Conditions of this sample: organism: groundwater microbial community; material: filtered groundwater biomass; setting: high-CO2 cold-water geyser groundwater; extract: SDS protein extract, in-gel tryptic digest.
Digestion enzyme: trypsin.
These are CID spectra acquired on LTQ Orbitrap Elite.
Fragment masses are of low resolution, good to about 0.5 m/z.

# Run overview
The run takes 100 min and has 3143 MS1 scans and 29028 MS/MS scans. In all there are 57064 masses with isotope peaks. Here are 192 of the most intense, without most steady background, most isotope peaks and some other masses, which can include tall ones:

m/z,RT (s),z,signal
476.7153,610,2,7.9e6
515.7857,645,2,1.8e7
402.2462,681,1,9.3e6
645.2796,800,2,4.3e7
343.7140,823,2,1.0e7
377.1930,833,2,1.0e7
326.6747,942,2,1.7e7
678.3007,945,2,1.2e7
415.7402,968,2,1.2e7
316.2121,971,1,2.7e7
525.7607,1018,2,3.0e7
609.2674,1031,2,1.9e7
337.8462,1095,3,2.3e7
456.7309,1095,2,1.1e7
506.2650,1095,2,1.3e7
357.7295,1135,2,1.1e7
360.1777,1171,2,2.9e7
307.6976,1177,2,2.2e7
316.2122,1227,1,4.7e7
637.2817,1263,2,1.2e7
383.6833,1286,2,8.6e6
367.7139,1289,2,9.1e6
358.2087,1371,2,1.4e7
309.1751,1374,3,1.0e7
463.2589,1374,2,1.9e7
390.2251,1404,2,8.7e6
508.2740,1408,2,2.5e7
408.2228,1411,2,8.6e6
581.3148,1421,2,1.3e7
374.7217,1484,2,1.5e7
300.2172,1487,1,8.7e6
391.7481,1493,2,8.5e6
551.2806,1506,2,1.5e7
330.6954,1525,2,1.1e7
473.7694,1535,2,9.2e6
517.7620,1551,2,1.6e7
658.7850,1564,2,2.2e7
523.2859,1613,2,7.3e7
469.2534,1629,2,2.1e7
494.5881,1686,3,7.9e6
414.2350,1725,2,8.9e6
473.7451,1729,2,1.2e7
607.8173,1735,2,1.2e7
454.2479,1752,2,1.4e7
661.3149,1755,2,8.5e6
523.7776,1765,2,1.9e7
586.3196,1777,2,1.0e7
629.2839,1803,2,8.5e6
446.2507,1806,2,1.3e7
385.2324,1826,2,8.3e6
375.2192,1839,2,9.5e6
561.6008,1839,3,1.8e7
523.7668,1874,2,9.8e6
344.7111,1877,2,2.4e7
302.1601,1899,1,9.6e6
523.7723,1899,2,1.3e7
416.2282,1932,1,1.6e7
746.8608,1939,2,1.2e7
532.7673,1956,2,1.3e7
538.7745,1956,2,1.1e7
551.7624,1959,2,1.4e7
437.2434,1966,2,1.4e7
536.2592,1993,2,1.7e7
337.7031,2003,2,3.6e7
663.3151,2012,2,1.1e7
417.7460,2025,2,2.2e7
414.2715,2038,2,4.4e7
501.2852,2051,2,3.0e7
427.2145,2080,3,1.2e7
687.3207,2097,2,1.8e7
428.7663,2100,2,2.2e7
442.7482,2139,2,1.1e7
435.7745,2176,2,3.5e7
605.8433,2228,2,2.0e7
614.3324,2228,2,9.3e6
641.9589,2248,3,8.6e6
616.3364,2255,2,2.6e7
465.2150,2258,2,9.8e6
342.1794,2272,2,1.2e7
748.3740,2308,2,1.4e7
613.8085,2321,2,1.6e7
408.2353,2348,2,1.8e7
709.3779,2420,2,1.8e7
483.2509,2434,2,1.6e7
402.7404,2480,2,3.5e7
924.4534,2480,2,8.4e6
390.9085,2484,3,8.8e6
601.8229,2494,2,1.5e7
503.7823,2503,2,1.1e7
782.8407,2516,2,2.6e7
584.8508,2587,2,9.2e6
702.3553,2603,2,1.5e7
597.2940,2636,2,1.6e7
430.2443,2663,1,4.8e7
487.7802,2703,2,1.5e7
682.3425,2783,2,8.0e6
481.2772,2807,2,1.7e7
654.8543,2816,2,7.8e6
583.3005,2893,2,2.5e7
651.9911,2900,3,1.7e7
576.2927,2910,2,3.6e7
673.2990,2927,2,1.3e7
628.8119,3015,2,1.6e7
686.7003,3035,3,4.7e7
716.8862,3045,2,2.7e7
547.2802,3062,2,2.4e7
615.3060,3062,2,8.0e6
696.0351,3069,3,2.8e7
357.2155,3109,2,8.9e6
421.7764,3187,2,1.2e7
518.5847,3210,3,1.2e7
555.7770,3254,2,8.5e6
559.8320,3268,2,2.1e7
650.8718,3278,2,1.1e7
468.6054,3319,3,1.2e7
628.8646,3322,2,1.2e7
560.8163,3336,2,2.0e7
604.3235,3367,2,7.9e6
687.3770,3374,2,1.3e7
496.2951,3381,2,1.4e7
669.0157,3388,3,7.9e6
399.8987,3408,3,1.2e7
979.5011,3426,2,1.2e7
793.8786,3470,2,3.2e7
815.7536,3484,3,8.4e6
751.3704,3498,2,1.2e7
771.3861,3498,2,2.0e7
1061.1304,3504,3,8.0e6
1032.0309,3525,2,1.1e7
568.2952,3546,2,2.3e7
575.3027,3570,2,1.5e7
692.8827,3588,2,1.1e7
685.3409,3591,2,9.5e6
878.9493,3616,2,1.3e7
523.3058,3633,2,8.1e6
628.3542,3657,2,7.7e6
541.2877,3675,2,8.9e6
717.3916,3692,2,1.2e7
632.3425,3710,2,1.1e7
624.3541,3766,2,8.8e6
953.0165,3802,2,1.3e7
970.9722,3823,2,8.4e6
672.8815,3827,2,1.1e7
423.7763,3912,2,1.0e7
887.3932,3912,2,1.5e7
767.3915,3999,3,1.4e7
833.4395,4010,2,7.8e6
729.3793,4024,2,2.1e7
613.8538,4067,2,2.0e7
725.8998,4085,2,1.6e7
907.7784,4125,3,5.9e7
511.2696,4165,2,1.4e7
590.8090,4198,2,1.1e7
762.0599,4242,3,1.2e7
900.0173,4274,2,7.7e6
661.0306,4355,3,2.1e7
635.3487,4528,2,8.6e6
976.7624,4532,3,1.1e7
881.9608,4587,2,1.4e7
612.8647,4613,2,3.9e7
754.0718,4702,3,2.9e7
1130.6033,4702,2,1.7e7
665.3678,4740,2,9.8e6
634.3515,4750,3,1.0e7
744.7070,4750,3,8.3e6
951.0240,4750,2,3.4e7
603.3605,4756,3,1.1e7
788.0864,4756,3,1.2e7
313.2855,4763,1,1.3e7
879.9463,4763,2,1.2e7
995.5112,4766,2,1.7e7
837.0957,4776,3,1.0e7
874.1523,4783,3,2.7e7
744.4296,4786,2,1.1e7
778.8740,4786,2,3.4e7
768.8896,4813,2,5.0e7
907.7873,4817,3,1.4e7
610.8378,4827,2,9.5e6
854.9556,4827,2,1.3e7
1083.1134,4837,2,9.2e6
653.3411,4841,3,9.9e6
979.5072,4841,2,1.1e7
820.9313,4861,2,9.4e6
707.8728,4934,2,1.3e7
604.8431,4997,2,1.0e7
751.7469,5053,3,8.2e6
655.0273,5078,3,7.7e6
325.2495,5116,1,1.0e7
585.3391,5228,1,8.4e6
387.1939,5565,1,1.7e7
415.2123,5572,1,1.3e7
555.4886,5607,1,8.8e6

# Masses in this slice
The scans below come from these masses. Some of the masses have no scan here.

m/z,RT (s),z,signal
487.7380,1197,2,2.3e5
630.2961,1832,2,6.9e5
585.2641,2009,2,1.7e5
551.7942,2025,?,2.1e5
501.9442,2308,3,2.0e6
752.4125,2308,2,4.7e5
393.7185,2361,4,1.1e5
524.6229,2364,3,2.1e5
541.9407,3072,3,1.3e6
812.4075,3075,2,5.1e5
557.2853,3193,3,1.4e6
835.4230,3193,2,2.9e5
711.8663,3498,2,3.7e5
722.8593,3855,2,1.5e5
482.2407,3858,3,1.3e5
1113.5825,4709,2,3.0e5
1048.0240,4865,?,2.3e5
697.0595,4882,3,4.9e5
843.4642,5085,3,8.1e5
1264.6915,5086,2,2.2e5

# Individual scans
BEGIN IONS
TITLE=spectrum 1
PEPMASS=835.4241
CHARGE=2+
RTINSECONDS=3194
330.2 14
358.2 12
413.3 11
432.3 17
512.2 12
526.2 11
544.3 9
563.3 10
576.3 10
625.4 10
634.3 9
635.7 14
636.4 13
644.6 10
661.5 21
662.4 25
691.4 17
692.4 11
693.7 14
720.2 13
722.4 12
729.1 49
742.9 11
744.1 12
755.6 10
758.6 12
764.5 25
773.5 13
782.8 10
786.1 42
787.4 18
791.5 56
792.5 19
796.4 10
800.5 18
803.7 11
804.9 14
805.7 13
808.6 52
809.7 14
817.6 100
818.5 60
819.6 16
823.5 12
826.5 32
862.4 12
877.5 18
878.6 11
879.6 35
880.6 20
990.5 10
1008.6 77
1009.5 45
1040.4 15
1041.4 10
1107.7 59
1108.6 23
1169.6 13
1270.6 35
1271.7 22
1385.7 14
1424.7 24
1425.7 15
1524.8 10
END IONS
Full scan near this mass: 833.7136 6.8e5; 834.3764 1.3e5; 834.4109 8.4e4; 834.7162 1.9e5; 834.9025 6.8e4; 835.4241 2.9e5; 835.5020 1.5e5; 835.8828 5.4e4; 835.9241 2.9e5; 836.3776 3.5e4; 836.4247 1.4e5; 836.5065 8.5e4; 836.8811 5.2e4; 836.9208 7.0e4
Call: VNADYVEAFTKGEVK
Estimated confidence: very high, 99%
Next best: nothing close
Marked peaks: 358.2 is y3-NH3, 432.3 is y4, 563.3 is b5, 634.3 is a6, 644.6 is b6-H2O or y6-NH3, 661.5 is y6, 662.4 is b6, 693.7 is y12 2+, 729.1 is y13 2+, 773.5 is b7-H2O, 786.1 is y14 2+, 791.5 is b7, 792.5 is b7 isotope, 808.6 is y7, 809.7 is y7 isotope, 826.5 is p-H2O 2+, 862.4 is b8, 879.6 is y8, 880.6 is y8 isotope, 990.5 is y9-H2O, 1008.6 is y9, 1107.7 is y10, 1108.6 is y10 isotope, 1270.6 is y11, 1271.7 is y11 isotope, 1385.7 is y12, 1424.7 is b13, 1425.7 is b13 isotope

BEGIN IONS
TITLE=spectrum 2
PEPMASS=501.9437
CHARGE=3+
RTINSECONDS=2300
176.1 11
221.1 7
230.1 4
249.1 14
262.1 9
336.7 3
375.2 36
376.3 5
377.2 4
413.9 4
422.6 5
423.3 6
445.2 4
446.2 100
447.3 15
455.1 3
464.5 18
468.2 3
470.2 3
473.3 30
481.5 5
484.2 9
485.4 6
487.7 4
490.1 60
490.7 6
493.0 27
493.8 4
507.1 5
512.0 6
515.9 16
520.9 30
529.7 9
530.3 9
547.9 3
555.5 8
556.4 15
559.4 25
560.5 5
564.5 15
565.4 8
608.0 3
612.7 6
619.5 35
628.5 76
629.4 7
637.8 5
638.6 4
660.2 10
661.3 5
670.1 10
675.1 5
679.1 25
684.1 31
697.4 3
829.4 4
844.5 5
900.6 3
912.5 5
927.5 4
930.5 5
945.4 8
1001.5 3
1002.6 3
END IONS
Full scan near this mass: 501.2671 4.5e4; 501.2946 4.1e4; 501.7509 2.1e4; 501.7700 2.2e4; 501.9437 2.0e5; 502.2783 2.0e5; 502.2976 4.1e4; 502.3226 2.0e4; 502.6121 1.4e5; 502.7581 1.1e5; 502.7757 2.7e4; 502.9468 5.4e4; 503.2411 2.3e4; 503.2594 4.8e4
Call: FTKPPTGDTLAISR
Estimated confidence: very high, 99%
Next best: nothing close
Marked peaks: 221.1 is a2, 249.1 is b2, 262.1 is y2, 336.7 is b6 2+, 375.2 is y3, 376.3 is y3 isotope, 422.6 is b8 2+, 446.2 is y4, 447.3 is y4 isotope, 464.5 is b9-H2O 2+, 473.3 is b9 2+, 515.9 is y10 2+, 520.9 is b10-H2O 2+, 529.7 is b10 2+, 556.4 is b11-H2O 2+, 559.4 is y5, 560.5 is y5 isotope, 564.5 is y11 2+, 619.5 is y12-H2O 2+, 628.5 is y12 2+, 670.1 is y13-H2O 2+, 679.1 is y13 2+, 844.5 is b8, 927.5 is b9-H2O, 945.4 is b9

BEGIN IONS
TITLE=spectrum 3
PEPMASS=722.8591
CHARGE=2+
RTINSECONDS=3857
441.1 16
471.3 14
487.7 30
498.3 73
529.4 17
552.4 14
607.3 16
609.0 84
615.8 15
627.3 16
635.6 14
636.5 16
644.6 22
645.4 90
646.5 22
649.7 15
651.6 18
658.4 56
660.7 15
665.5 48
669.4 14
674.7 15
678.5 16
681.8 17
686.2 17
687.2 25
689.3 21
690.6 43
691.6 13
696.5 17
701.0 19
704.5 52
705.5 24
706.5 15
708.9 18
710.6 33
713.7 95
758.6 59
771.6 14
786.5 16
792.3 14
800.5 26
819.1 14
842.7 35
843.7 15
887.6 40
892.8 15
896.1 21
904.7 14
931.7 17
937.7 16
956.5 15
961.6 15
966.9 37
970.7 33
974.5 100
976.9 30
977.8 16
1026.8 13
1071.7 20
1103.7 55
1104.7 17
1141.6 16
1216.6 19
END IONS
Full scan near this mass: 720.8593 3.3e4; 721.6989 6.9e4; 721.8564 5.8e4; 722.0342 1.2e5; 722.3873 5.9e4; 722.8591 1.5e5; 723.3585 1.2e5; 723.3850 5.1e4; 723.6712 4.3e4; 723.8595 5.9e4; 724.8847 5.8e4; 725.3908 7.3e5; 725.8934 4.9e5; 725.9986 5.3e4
Call: DLLESELFGHER
Estimated confidence: very high, 99%
Next best: nothing close
Marked peaks: 441.1 is y3, 471.3 is b4, 487.7 is y8 2+, 498.3 is y4, 552.4 is y9 2+, 609.0 is y10 2+, 645.4 is y5, 646.5 is y5 isotope, 665.5 is y11 2+, 669.4 is b6-H2O, 687.2 is b6, 713.7 is p-H2O 2+, 758.6 is y6, 800.5 is b7, 887.6 is y7, 956.5 is y8-H2O, 974.5 is y8, 1103.7 is y9, 1104.7 is y9 isotope, 1141.6 is b10, 1216.6 is y10

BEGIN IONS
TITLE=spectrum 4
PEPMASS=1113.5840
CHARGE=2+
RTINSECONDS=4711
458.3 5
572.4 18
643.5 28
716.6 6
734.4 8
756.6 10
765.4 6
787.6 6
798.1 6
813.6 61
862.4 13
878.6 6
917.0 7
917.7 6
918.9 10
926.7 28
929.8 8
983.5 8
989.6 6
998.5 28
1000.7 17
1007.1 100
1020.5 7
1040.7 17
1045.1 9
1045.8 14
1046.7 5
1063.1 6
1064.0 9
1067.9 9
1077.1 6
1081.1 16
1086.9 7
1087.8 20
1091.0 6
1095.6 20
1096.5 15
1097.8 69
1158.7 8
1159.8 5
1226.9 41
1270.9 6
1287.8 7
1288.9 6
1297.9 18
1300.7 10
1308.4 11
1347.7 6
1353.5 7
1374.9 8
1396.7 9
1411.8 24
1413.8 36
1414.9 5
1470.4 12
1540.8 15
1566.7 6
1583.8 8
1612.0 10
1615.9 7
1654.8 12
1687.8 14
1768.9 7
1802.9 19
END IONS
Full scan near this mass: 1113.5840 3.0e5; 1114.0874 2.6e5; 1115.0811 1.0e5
Call: VNPIDFENAEGNLGLANAVLR
Estimated confidence: very high, 99%
Next best: nothing close
Marked peaks: 458.3 is y4, 572.4 is y5, 643.5 is y6, 756.6 is y7, 787.6 is a7, 813.6 is y8, 926.7 is y9, 983.5 is b9-NH3, 1000.7 is b9, 1007.1 is y19 2+, 1040.7 is y10, 1064.0 is y20 2+, 1097.8 is y11, 1158.7 is a11, 1226.9 is y12, 1297.9 is y13, 1300.7 is b12, 1396.7 is b13-NH3, 1411.8 is y14, 1413.8 is b13, 1414.9 is b13 isotope, 1540.8 is y15, 1566.7 is b15-NH3, 1583.8 is b15, 1654.8 is b16, 1687.8 is y16, 1768.9 is b17, 1802.9 is y17

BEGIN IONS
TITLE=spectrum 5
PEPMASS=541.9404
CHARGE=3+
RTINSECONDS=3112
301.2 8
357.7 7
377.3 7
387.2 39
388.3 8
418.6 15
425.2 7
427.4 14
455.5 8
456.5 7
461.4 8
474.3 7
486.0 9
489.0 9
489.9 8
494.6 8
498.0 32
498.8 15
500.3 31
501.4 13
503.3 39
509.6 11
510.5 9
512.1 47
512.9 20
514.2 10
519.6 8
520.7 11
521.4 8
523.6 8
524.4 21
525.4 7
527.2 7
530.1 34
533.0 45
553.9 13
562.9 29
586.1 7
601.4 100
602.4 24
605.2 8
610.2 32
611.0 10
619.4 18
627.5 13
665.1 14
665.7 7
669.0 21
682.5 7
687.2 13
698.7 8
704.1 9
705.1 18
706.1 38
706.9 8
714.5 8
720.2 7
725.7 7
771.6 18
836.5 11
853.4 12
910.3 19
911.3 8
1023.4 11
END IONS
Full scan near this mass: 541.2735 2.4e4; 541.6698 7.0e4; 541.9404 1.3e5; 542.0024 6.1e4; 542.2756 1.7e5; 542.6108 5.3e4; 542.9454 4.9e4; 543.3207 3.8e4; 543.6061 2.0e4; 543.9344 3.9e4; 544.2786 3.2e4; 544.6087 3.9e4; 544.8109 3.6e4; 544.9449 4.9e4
Call: GDNHDQDAGITIVLR
Estimated confidence: very high, 99%
Next best: nothing close
Marked peaks: 301.2 is y5 2+, 357.7 is y6 2+, 377.3 is y7-H2O 2+, 387.2 is y3, 388.3 is y3 isotope, 427.4 is b8 2+, 500.3 is y4, 501.4 is y4 isotope, 503.3 is b10-H2O 2+, 512.1 is b10 2+, 553.9 is b11-H2O 2+, 562.9 is b11 2+, 601.4 is y5, 602.4 is y5 isotope, 619.4 is b12 2+, 669.0 is b13 2+, 714.5 is y6, 771.6 is y7, 853.4 is b8, 910.3 is b9, 911.3 is b9 isotope, 1023.4 is b10

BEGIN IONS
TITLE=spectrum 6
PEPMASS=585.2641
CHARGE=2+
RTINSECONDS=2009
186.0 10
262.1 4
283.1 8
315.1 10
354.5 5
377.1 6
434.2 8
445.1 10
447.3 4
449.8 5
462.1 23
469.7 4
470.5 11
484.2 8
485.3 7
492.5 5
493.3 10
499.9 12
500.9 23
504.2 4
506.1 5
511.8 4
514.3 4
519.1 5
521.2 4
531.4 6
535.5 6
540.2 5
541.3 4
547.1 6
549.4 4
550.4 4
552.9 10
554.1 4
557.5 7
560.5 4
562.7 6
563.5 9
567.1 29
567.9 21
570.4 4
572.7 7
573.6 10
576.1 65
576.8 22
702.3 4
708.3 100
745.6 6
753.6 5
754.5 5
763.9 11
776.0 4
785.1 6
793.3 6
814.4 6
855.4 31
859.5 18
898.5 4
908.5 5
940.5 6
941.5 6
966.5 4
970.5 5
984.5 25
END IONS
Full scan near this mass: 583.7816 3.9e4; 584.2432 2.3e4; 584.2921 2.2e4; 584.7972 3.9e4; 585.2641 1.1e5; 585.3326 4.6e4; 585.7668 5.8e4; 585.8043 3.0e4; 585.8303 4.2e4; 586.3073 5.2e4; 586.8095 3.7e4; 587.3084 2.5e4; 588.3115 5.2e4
Call: GQEFPAYDSR
Estimated confidence: high, 85%
Next best: nothing close
Marked peaks: 186.0 is b2, 262.1 is y2, 315.1 is b3, 377.1 is y3, 434.2 is a4, 445.1 is b4-NH3, 462.1 is b4, 540.2 is y4, 576.1 is p-H2O 2+, 708.3 is y6, 793.3 is b7, 855.4 is y7, 908.5 is b8, 966.5 is y8-H2O, 984.5 is y8

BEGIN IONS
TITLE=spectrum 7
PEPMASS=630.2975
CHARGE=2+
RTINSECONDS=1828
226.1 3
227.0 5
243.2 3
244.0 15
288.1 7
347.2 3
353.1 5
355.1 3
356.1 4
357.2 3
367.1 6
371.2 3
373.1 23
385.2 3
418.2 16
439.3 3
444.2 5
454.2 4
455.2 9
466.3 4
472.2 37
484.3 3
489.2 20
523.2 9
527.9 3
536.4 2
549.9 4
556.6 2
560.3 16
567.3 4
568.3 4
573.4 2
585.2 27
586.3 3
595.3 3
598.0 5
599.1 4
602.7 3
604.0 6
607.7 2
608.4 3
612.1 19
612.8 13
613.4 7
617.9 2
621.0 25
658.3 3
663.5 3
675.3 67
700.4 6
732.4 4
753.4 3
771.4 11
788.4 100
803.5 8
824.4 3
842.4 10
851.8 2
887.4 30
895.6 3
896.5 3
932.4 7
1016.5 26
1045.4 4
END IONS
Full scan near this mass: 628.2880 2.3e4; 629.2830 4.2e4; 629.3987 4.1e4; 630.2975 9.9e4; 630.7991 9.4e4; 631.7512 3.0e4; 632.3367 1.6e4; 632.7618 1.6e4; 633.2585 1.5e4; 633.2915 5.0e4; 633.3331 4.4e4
Call: DQEVIDAANER
Estimated confidence: very high, 99%
Next best: nothing close
Marked peaks: 226.1 is b2-H2O, 227.0 is b2-NH3, 244.0 is b2, 355.1 is b3-H2O, 356.1 is b3-NH3, 373.1 is b3, 418.2 is y3, 454.2 is b4-H2O, 455.2 is b4-NH3, 472.2 is b4, 489.2 is y4, 560.3 is y5, 567.3 is b5-H2O, 568.3 is b5-NH3, 585.2 is b5, 586.3 is b5 isotope, 658.3 is y6-NH3, 675.3 is y6, 700.4 is b6, 771.4 is b7, 788.4 is y7, 824.4 is b8-H2O, 842.4 is b8, 887.4 is y8, 1016.5 is y9

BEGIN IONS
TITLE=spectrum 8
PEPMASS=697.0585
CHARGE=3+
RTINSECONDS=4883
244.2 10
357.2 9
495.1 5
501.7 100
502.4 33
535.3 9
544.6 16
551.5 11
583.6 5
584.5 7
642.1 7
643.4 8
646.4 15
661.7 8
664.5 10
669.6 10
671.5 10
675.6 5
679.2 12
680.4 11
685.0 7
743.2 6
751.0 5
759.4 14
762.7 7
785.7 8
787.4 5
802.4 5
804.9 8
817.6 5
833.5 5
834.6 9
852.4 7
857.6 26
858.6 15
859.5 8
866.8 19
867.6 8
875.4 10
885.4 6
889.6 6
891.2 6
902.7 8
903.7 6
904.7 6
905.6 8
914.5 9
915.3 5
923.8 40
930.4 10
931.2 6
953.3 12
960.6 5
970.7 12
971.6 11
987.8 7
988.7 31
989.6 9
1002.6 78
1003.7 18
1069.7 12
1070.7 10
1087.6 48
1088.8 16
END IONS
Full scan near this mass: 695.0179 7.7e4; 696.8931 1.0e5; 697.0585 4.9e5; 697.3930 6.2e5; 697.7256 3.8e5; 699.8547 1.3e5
Call: ALTFDDVLLVPAYSQVLPK
Estimated confidence: very high, 99%
Next best: nothing close
Marked peaks: 244.2 is y2, 357.2 is y3, 495.1 is b9 2+, 501.7 is y9 2+, 535.3 is b10-H2O 2+, 544.6 is b10 2+, 551.5 is y10 2+, 664.5 is y12 2+, 671.5 is y6, 834.6 is y7, 875.4 is b8, 902.7 is y16 2+, 905.6 is y8, 914.5 is b17-H2O 2+, 923.8 is b17 2+, 953.3 is y17 2+, 988.7 is b9, 989.6 is b9 isotope, 1002.6 is y9, 1003.7 is y9 isotope, 1069.7 is b10-H2O, 1070.7 is b10-H2O isotope, 1087.6 is b10, 1088.8 is b10 isotope

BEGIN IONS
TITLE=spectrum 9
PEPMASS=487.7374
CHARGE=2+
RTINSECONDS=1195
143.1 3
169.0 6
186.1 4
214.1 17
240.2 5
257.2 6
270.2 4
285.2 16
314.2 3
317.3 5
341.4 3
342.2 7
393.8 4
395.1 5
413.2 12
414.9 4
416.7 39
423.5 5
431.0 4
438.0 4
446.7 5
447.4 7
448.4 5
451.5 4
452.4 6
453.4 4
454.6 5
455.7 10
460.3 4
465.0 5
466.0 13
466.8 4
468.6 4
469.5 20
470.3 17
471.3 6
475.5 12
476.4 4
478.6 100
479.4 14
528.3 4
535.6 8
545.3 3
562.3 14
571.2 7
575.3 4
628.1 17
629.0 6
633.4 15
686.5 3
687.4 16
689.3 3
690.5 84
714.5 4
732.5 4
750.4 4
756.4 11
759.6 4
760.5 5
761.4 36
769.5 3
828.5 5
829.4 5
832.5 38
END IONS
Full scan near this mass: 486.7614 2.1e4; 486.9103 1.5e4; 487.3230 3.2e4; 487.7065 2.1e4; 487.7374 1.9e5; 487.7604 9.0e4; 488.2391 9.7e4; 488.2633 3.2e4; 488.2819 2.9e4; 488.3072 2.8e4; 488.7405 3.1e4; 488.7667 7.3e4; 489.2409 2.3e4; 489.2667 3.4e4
Call: AAAAGADWNK
Estimated confidence: very high, 99%
Next best: nothing close
Marked peaks: 143.1 is b2, 186.1 is a3, 214.1 is b3, 257.2 is a4, 285.2 is b4, 314.2 is a5, 342.2 is b5, 413.2 is b6, 416.7 is y8 2+, 447.4 is y3, 478.6 is p-H2O 2+, 528.3 is b7, 545.3 is y4-NH3, 562.3 is y4, 633.4 is y5, 690.5 is y6, 714.5 is b8, 761.4 is y7, 828.5 is b9, 832.5 is y8

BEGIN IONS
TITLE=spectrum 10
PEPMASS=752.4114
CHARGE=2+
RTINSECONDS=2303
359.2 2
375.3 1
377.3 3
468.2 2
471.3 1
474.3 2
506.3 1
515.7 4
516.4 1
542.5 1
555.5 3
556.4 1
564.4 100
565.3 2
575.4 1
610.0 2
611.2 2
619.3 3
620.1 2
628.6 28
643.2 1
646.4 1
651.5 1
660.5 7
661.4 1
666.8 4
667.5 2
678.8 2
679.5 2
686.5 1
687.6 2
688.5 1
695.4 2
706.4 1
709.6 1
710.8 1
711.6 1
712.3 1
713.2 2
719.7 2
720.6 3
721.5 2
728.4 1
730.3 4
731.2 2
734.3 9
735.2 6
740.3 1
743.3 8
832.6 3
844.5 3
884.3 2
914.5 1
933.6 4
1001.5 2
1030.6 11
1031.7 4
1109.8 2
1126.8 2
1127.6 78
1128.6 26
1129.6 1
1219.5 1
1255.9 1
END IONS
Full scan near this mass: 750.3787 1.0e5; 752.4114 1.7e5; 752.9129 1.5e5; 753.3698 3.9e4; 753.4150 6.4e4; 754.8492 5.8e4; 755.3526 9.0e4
The same neutral mass as scan 2, at another charge and at about the same time. Recurring here: scan 2's b8, y11 2+ and y12 2+.
Call: FTKPPTGDTLAISR
Estimated confidence: very high, 99%
Next best: nothing close
Marked peaks: 359.2 is b3-H2O, 377.3 is b3, 555.5 is y11-H2O 2+, 564.4 is y11 2+, 628.6 is y12 2+, 660.5 is y6, 661.4 is y6 isotope, 743.3 is p-H2O 2+, 832.6 is y8, 844.5 is b8, 933.6 is y9, 1030.6 is y10, 1031.7 is y10 isotope, 1127.6 is y11, 1128.6 is y11 isotope

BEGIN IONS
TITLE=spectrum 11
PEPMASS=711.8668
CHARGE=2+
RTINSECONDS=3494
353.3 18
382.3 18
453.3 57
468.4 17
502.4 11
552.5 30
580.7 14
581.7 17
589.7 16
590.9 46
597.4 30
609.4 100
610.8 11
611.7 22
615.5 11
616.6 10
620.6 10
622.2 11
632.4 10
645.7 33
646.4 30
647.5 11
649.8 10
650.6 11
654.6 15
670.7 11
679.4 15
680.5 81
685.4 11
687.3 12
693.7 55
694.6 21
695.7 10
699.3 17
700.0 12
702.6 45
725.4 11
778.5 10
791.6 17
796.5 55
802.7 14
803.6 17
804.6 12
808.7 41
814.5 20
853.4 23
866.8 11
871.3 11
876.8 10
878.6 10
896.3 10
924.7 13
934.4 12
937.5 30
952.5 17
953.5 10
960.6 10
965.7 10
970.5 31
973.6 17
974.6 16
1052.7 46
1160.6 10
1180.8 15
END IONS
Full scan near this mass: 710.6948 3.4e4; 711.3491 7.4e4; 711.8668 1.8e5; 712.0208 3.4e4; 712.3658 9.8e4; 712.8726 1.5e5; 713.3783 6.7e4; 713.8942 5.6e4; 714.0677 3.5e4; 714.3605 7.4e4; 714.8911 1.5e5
Call: ELQDEQAGVAHLL
Estimated confidence: very high, 99%
Next best: nothing close
Marked peaks: 353.3 is b3-H2O, 382.3 is y3, 453.3 is y4, 468.4 is b4-H2O, 552.5 is y5, 590.9 is y11 2+, 597.4 is b5-H2O, 609.4 is y6, 615.5 is b5, 646.4 is b12 2+, 680.5 is y7, 702.6 is p-H2O 2+, 725.4 is b6-H2O, 796.5 is b7-H2O, 808.7 is y8, 814.5 is b7, 853.4 is b8-H2O, 871.3 is b8, 937.5 is y9, 952.5 is b9-H2O, 970.5 is b9, 1052.7 is y10, 1160.6 is b11-H2O, 1180.8 is y11

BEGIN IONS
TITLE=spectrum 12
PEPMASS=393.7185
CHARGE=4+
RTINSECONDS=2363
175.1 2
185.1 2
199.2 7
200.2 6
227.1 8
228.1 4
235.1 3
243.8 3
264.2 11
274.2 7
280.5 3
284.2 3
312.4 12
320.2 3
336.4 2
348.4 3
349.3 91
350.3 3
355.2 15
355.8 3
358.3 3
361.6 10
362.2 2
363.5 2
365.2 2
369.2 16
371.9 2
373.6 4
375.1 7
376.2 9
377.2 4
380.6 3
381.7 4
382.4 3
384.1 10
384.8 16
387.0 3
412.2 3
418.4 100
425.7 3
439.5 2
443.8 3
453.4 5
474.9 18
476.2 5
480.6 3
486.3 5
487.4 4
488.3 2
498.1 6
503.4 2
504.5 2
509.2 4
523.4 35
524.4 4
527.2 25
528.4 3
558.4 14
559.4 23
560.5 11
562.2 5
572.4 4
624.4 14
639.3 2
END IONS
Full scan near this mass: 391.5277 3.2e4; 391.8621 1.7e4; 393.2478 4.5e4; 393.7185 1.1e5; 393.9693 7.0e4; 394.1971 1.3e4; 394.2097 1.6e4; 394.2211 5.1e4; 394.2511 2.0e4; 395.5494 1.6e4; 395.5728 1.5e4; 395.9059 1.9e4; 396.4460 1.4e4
Call: DKPADPIIVHPDVR
Estimated confidence: very high, 99%
Next best: nothing close
Marked peaks: 175.1 is y1, 264.2 is b5 2+, 274.2 is y2, 312.4 is y5 2+, 349.3 is y9 3+, 361.6 is y6 2+, 369.2 is b7 2+, 412.2 is b4, 418.4 is y7 2+, 474.9 is y8 2+, 486.3 is y4, 523.4 is y9 2+, 527.2 is b5, 528.4 is b5 isotope, 624.4 is b6

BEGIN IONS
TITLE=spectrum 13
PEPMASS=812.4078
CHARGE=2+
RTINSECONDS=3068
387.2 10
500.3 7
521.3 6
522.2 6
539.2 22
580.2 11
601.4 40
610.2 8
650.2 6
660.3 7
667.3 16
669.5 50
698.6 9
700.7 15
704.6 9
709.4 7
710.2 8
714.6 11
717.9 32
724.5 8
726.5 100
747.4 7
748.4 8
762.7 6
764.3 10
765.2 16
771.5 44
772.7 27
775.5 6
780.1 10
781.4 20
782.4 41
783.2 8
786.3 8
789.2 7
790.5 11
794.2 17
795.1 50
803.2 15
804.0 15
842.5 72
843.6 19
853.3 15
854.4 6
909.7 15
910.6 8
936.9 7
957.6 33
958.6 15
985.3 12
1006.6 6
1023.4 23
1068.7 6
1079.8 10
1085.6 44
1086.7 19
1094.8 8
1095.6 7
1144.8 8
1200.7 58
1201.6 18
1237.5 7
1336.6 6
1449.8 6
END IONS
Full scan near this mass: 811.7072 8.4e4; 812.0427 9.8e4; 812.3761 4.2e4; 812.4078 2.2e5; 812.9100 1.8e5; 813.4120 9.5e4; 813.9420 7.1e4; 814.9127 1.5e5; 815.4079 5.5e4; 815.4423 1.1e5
The same neutral mass as scan 5, in a different charge state. Recurring here: that scan's b8, b10, y3, y4, y5, y6 and y7.
Call: GDNHDQDAGITIVLR
Estimated confidence: very high, 99%
Next best: nothing close
Marked peaks: 387.2 is y3, 500.3 is y4, 521.3 is b5-H2O, 539.2 is b5, 601.4 is y5, 650.2 is b6-NH3, 667.3 is b6, 669.5 is y12 2+, 714.6 is y6, 726.5 is y13 2+, 764.3 is b7-H2O, 765.2 is b7-NH3, 771.5 is y7, 782.4 is b7, 783.2 is b7 isotope, 803.2 is p-H2O 2+, 842.5 is y8, 843.6 is y8 isotope, 853.3 is b8, 854.4 is b8 isotope, 957.6 is y9, 958.6 is y9 isotope, 1023.4 is b10, 1068.7 is y10-NH3, 1085.6 is y10, 1086.7 is y10 isotope, 1200.7 is y11, 1201.6 is y11 isotope, 1237.5 is b12, 1336.6 is b13, 1449.8 is b14

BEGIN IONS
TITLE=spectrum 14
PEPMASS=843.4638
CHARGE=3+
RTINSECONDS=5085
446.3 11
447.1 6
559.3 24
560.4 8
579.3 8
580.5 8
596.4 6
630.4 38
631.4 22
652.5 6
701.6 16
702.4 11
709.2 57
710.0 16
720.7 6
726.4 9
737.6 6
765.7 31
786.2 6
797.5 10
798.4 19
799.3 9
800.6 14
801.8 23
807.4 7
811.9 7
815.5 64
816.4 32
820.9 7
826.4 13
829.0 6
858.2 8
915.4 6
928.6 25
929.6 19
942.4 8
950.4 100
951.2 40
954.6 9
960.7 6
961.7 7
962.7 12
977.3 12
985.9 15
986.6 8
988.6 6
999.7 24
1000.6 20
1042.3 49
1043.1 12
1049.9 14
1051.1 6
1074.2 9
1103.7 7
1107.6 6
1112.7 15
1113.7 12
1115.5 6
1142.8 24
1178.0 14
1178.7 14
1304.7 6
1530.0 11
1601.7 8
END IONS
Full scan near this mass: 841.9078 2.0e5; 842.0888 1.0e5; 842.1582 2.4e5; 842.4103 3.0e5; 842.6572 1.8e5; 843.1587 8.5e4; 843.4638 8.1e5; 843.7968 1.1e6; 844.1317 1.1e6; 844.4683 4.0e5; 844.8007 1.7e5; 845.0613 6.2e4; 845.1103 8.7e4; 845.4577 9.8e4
Call: IGIVDDIAYQTNLLALNAAIEAAR
Estimated confidence: very high, 99%
Next best: nothing close
Marked peaks: 446.3 is y4, 559.3 is y5, 560.4 is y5 isotope, 596.4 is b6-NH3, 630.4 is y6, 652.5 is b12 2+, 709.2 is b13 2+, 726.4 is b7, 765.7 is b14 2+, 797.5 is b8, 798.4 is y8-NH3, 799.3 is y8-NH3 isotope, 815.5 is y8, 816.4 is y8 isotope, 928.6 is y9, 929.6 is y9 isotope, 950.4 is b18 2+, 960.7 is b9, 985.9 is b19 2+, 999.7 is y10, 1042.3 is b20 2+, 1112.7 is y11, 1113.7 is y11 isotope, 1178.0 is b23 2+, 1530.0 is b14

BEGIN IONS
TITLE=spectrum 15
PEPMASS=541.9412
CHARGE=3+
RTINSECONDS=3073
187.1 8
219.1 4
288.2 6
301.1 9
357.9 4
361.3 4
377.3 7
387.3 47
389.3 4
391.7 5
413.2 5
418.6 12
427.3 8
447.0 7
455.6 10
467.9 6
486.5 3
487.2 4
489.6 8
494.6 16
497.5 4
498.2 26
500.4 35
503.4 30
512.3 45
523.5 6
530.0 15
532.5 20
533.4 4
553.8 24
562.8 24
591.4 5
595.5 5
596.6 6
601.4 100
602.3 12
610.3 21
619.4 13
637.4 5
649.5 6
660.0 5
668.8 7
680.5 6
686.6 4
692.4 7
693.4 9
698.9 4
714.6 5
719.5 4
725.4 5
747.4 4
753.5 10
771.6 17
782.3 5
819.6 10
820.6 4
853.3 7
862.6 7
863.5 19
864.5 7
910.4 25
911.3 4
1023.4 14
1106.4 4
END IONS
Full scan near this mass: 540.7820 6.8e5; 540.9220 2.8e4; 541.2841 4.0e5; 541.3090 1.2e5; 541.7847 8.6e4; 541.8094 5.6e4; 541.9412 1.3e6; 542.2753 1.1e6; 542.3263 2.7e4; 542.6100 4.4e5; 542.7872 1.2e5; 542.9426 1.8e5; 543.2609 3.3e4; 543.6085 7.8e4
Same neutral mass as scan 13, in a different charge state and at about the same time. Shared peaks include that scan's b7, b8, b10, y3, y4, y5 and y7.
Call: GDNHDQDAGITIVLR
Estimated confidence: very high, 99%
Next best: nothing close
Marked peaks: 288.2 is y2, 387.3 is y3, 391.7 is b7 2+, 418.6 is b8-NH3 2+ or b8-H2O 2+, 427.3 is b8 2+, 455.6 is b9 2+, 500.4 is y4, 503.4 is b10-H2O 2+, 512.3 is b10 2+, 553.8 is b11-H2O 2+, 562.8 is b11 2+, 601.4 is y5, 602.3 is y5 isotope, 610.3 is b12-H2O 2+, 619.4 is b12 2+, 668.8 is b13 2+, 725.4 is b14 2+, 753.5 is y7-H2O, 771.6 is y7, 782.3 is b7, 853.3 is b8, 910.4 is b9, 911.3 is b9 isotope, 1023.4 is b10, 1106.4 is b11-H2O

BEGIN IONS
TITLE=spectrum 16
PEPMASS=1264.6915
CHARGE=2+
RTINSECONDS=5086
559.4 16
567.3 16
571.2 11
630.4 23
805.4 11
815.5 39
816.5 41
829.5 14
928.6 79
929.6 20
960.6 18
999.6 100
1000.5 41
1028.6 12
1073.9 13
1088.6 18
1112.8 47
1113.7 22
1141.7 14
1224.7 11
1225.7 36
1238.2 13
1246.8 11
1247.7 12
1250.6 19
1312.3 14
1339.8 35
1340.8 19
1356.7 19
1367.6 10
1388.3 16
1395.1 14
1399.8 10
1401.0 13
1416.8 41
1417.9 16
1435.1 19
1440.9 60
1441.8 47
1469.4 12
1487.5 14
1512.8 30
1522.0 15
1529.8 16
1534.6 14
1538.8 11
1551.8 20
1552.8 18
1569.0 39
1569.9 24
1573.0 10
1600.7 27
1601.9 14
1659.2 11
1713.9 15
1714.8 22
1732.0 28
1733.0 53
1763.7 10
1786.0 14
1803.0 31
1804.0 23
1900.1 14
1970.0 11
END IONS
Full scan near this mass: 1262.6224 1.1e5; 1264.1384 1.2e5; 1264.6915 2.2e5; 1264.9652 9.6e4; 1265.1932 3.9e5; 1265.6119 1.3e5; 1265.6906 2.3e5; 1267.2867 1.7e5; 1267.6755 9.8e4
The same neutral mass as scan 14, in a different charge state and at about the same time. Shared peaks include that scan's b9, b14, y5, y6, y8, y9, y10 and y11.
Call: IGIVDDIAYQTNLLALNAAIEAAR
Estimated confidence: very high, 99%
Next best: nothing close
Marked peaks: 559.4 is y5, 630.4 is y6, 815.5 is y8, 928.6 is y9, 929.6 is y9 isotope, 960.6 is b9, 999.6 is y10, 1000.5 is y10 isotope, 1073.9 is y20 2+, 1088.6 is b10, 1112.8 is y11, 1113.7 is y11 isotope, 1225.7 is y12, 1339.8 is y13, 1340.8 is y13 isotope, 1399.8 is b13-NH3, 1416.8 is b13, 1417.9 is b13 isotope, 1440.9 is y14, 1441.8 is y14 isotope, 1512.8 is b14-NH3, 1529.8 is b14, 1569.0 is y15, 1569.9 is y15 isotope, 1713.9 is b16 or y16-H2O, 1732.0 is y16, 1803.0 is y17, 1804.0 is y17 isotope, 1970.0 is b19

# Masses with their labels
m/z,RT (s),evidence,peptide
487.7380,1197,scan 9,AAAAGADWNK
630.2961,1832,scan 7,DQEVIDAANER
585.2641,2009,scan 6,GQEFPAYDSR
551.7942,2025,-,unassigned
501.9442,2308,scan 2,FTKPPTGDTLAISR
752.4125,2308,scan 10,FTKPPTGDTLAISR
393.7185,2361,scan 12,DKPADPIIVHPDVR
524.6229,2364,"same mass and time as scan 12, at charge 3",DKPADPIIVHPDVR
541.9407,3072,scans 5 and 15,GDNHDQDAGITIVLR
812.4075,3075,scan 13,GDNHDQDAGITIVLR
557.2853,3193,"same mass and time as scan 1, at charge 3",VNADYVEAFTKGEVK
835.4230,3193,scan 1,VNADYVEAFTKGEVK
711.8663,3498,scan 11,ELQDEQAGVAHLL
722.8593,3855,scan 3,DLLESELFGHER
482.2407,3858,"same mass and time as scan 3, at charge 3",DLLESELFGHER
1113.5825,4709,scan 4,VNPIDFENAEGNLGLANAVLR
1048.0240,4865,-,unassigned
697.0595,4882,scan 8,ALTFDDVLLVPAYSQVLPK
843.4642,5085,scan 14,IGIVDDIAYQTNLLALNAAIEAAR
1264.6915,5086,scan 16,IGIVDDIAYQTNLLALNAAIEAAR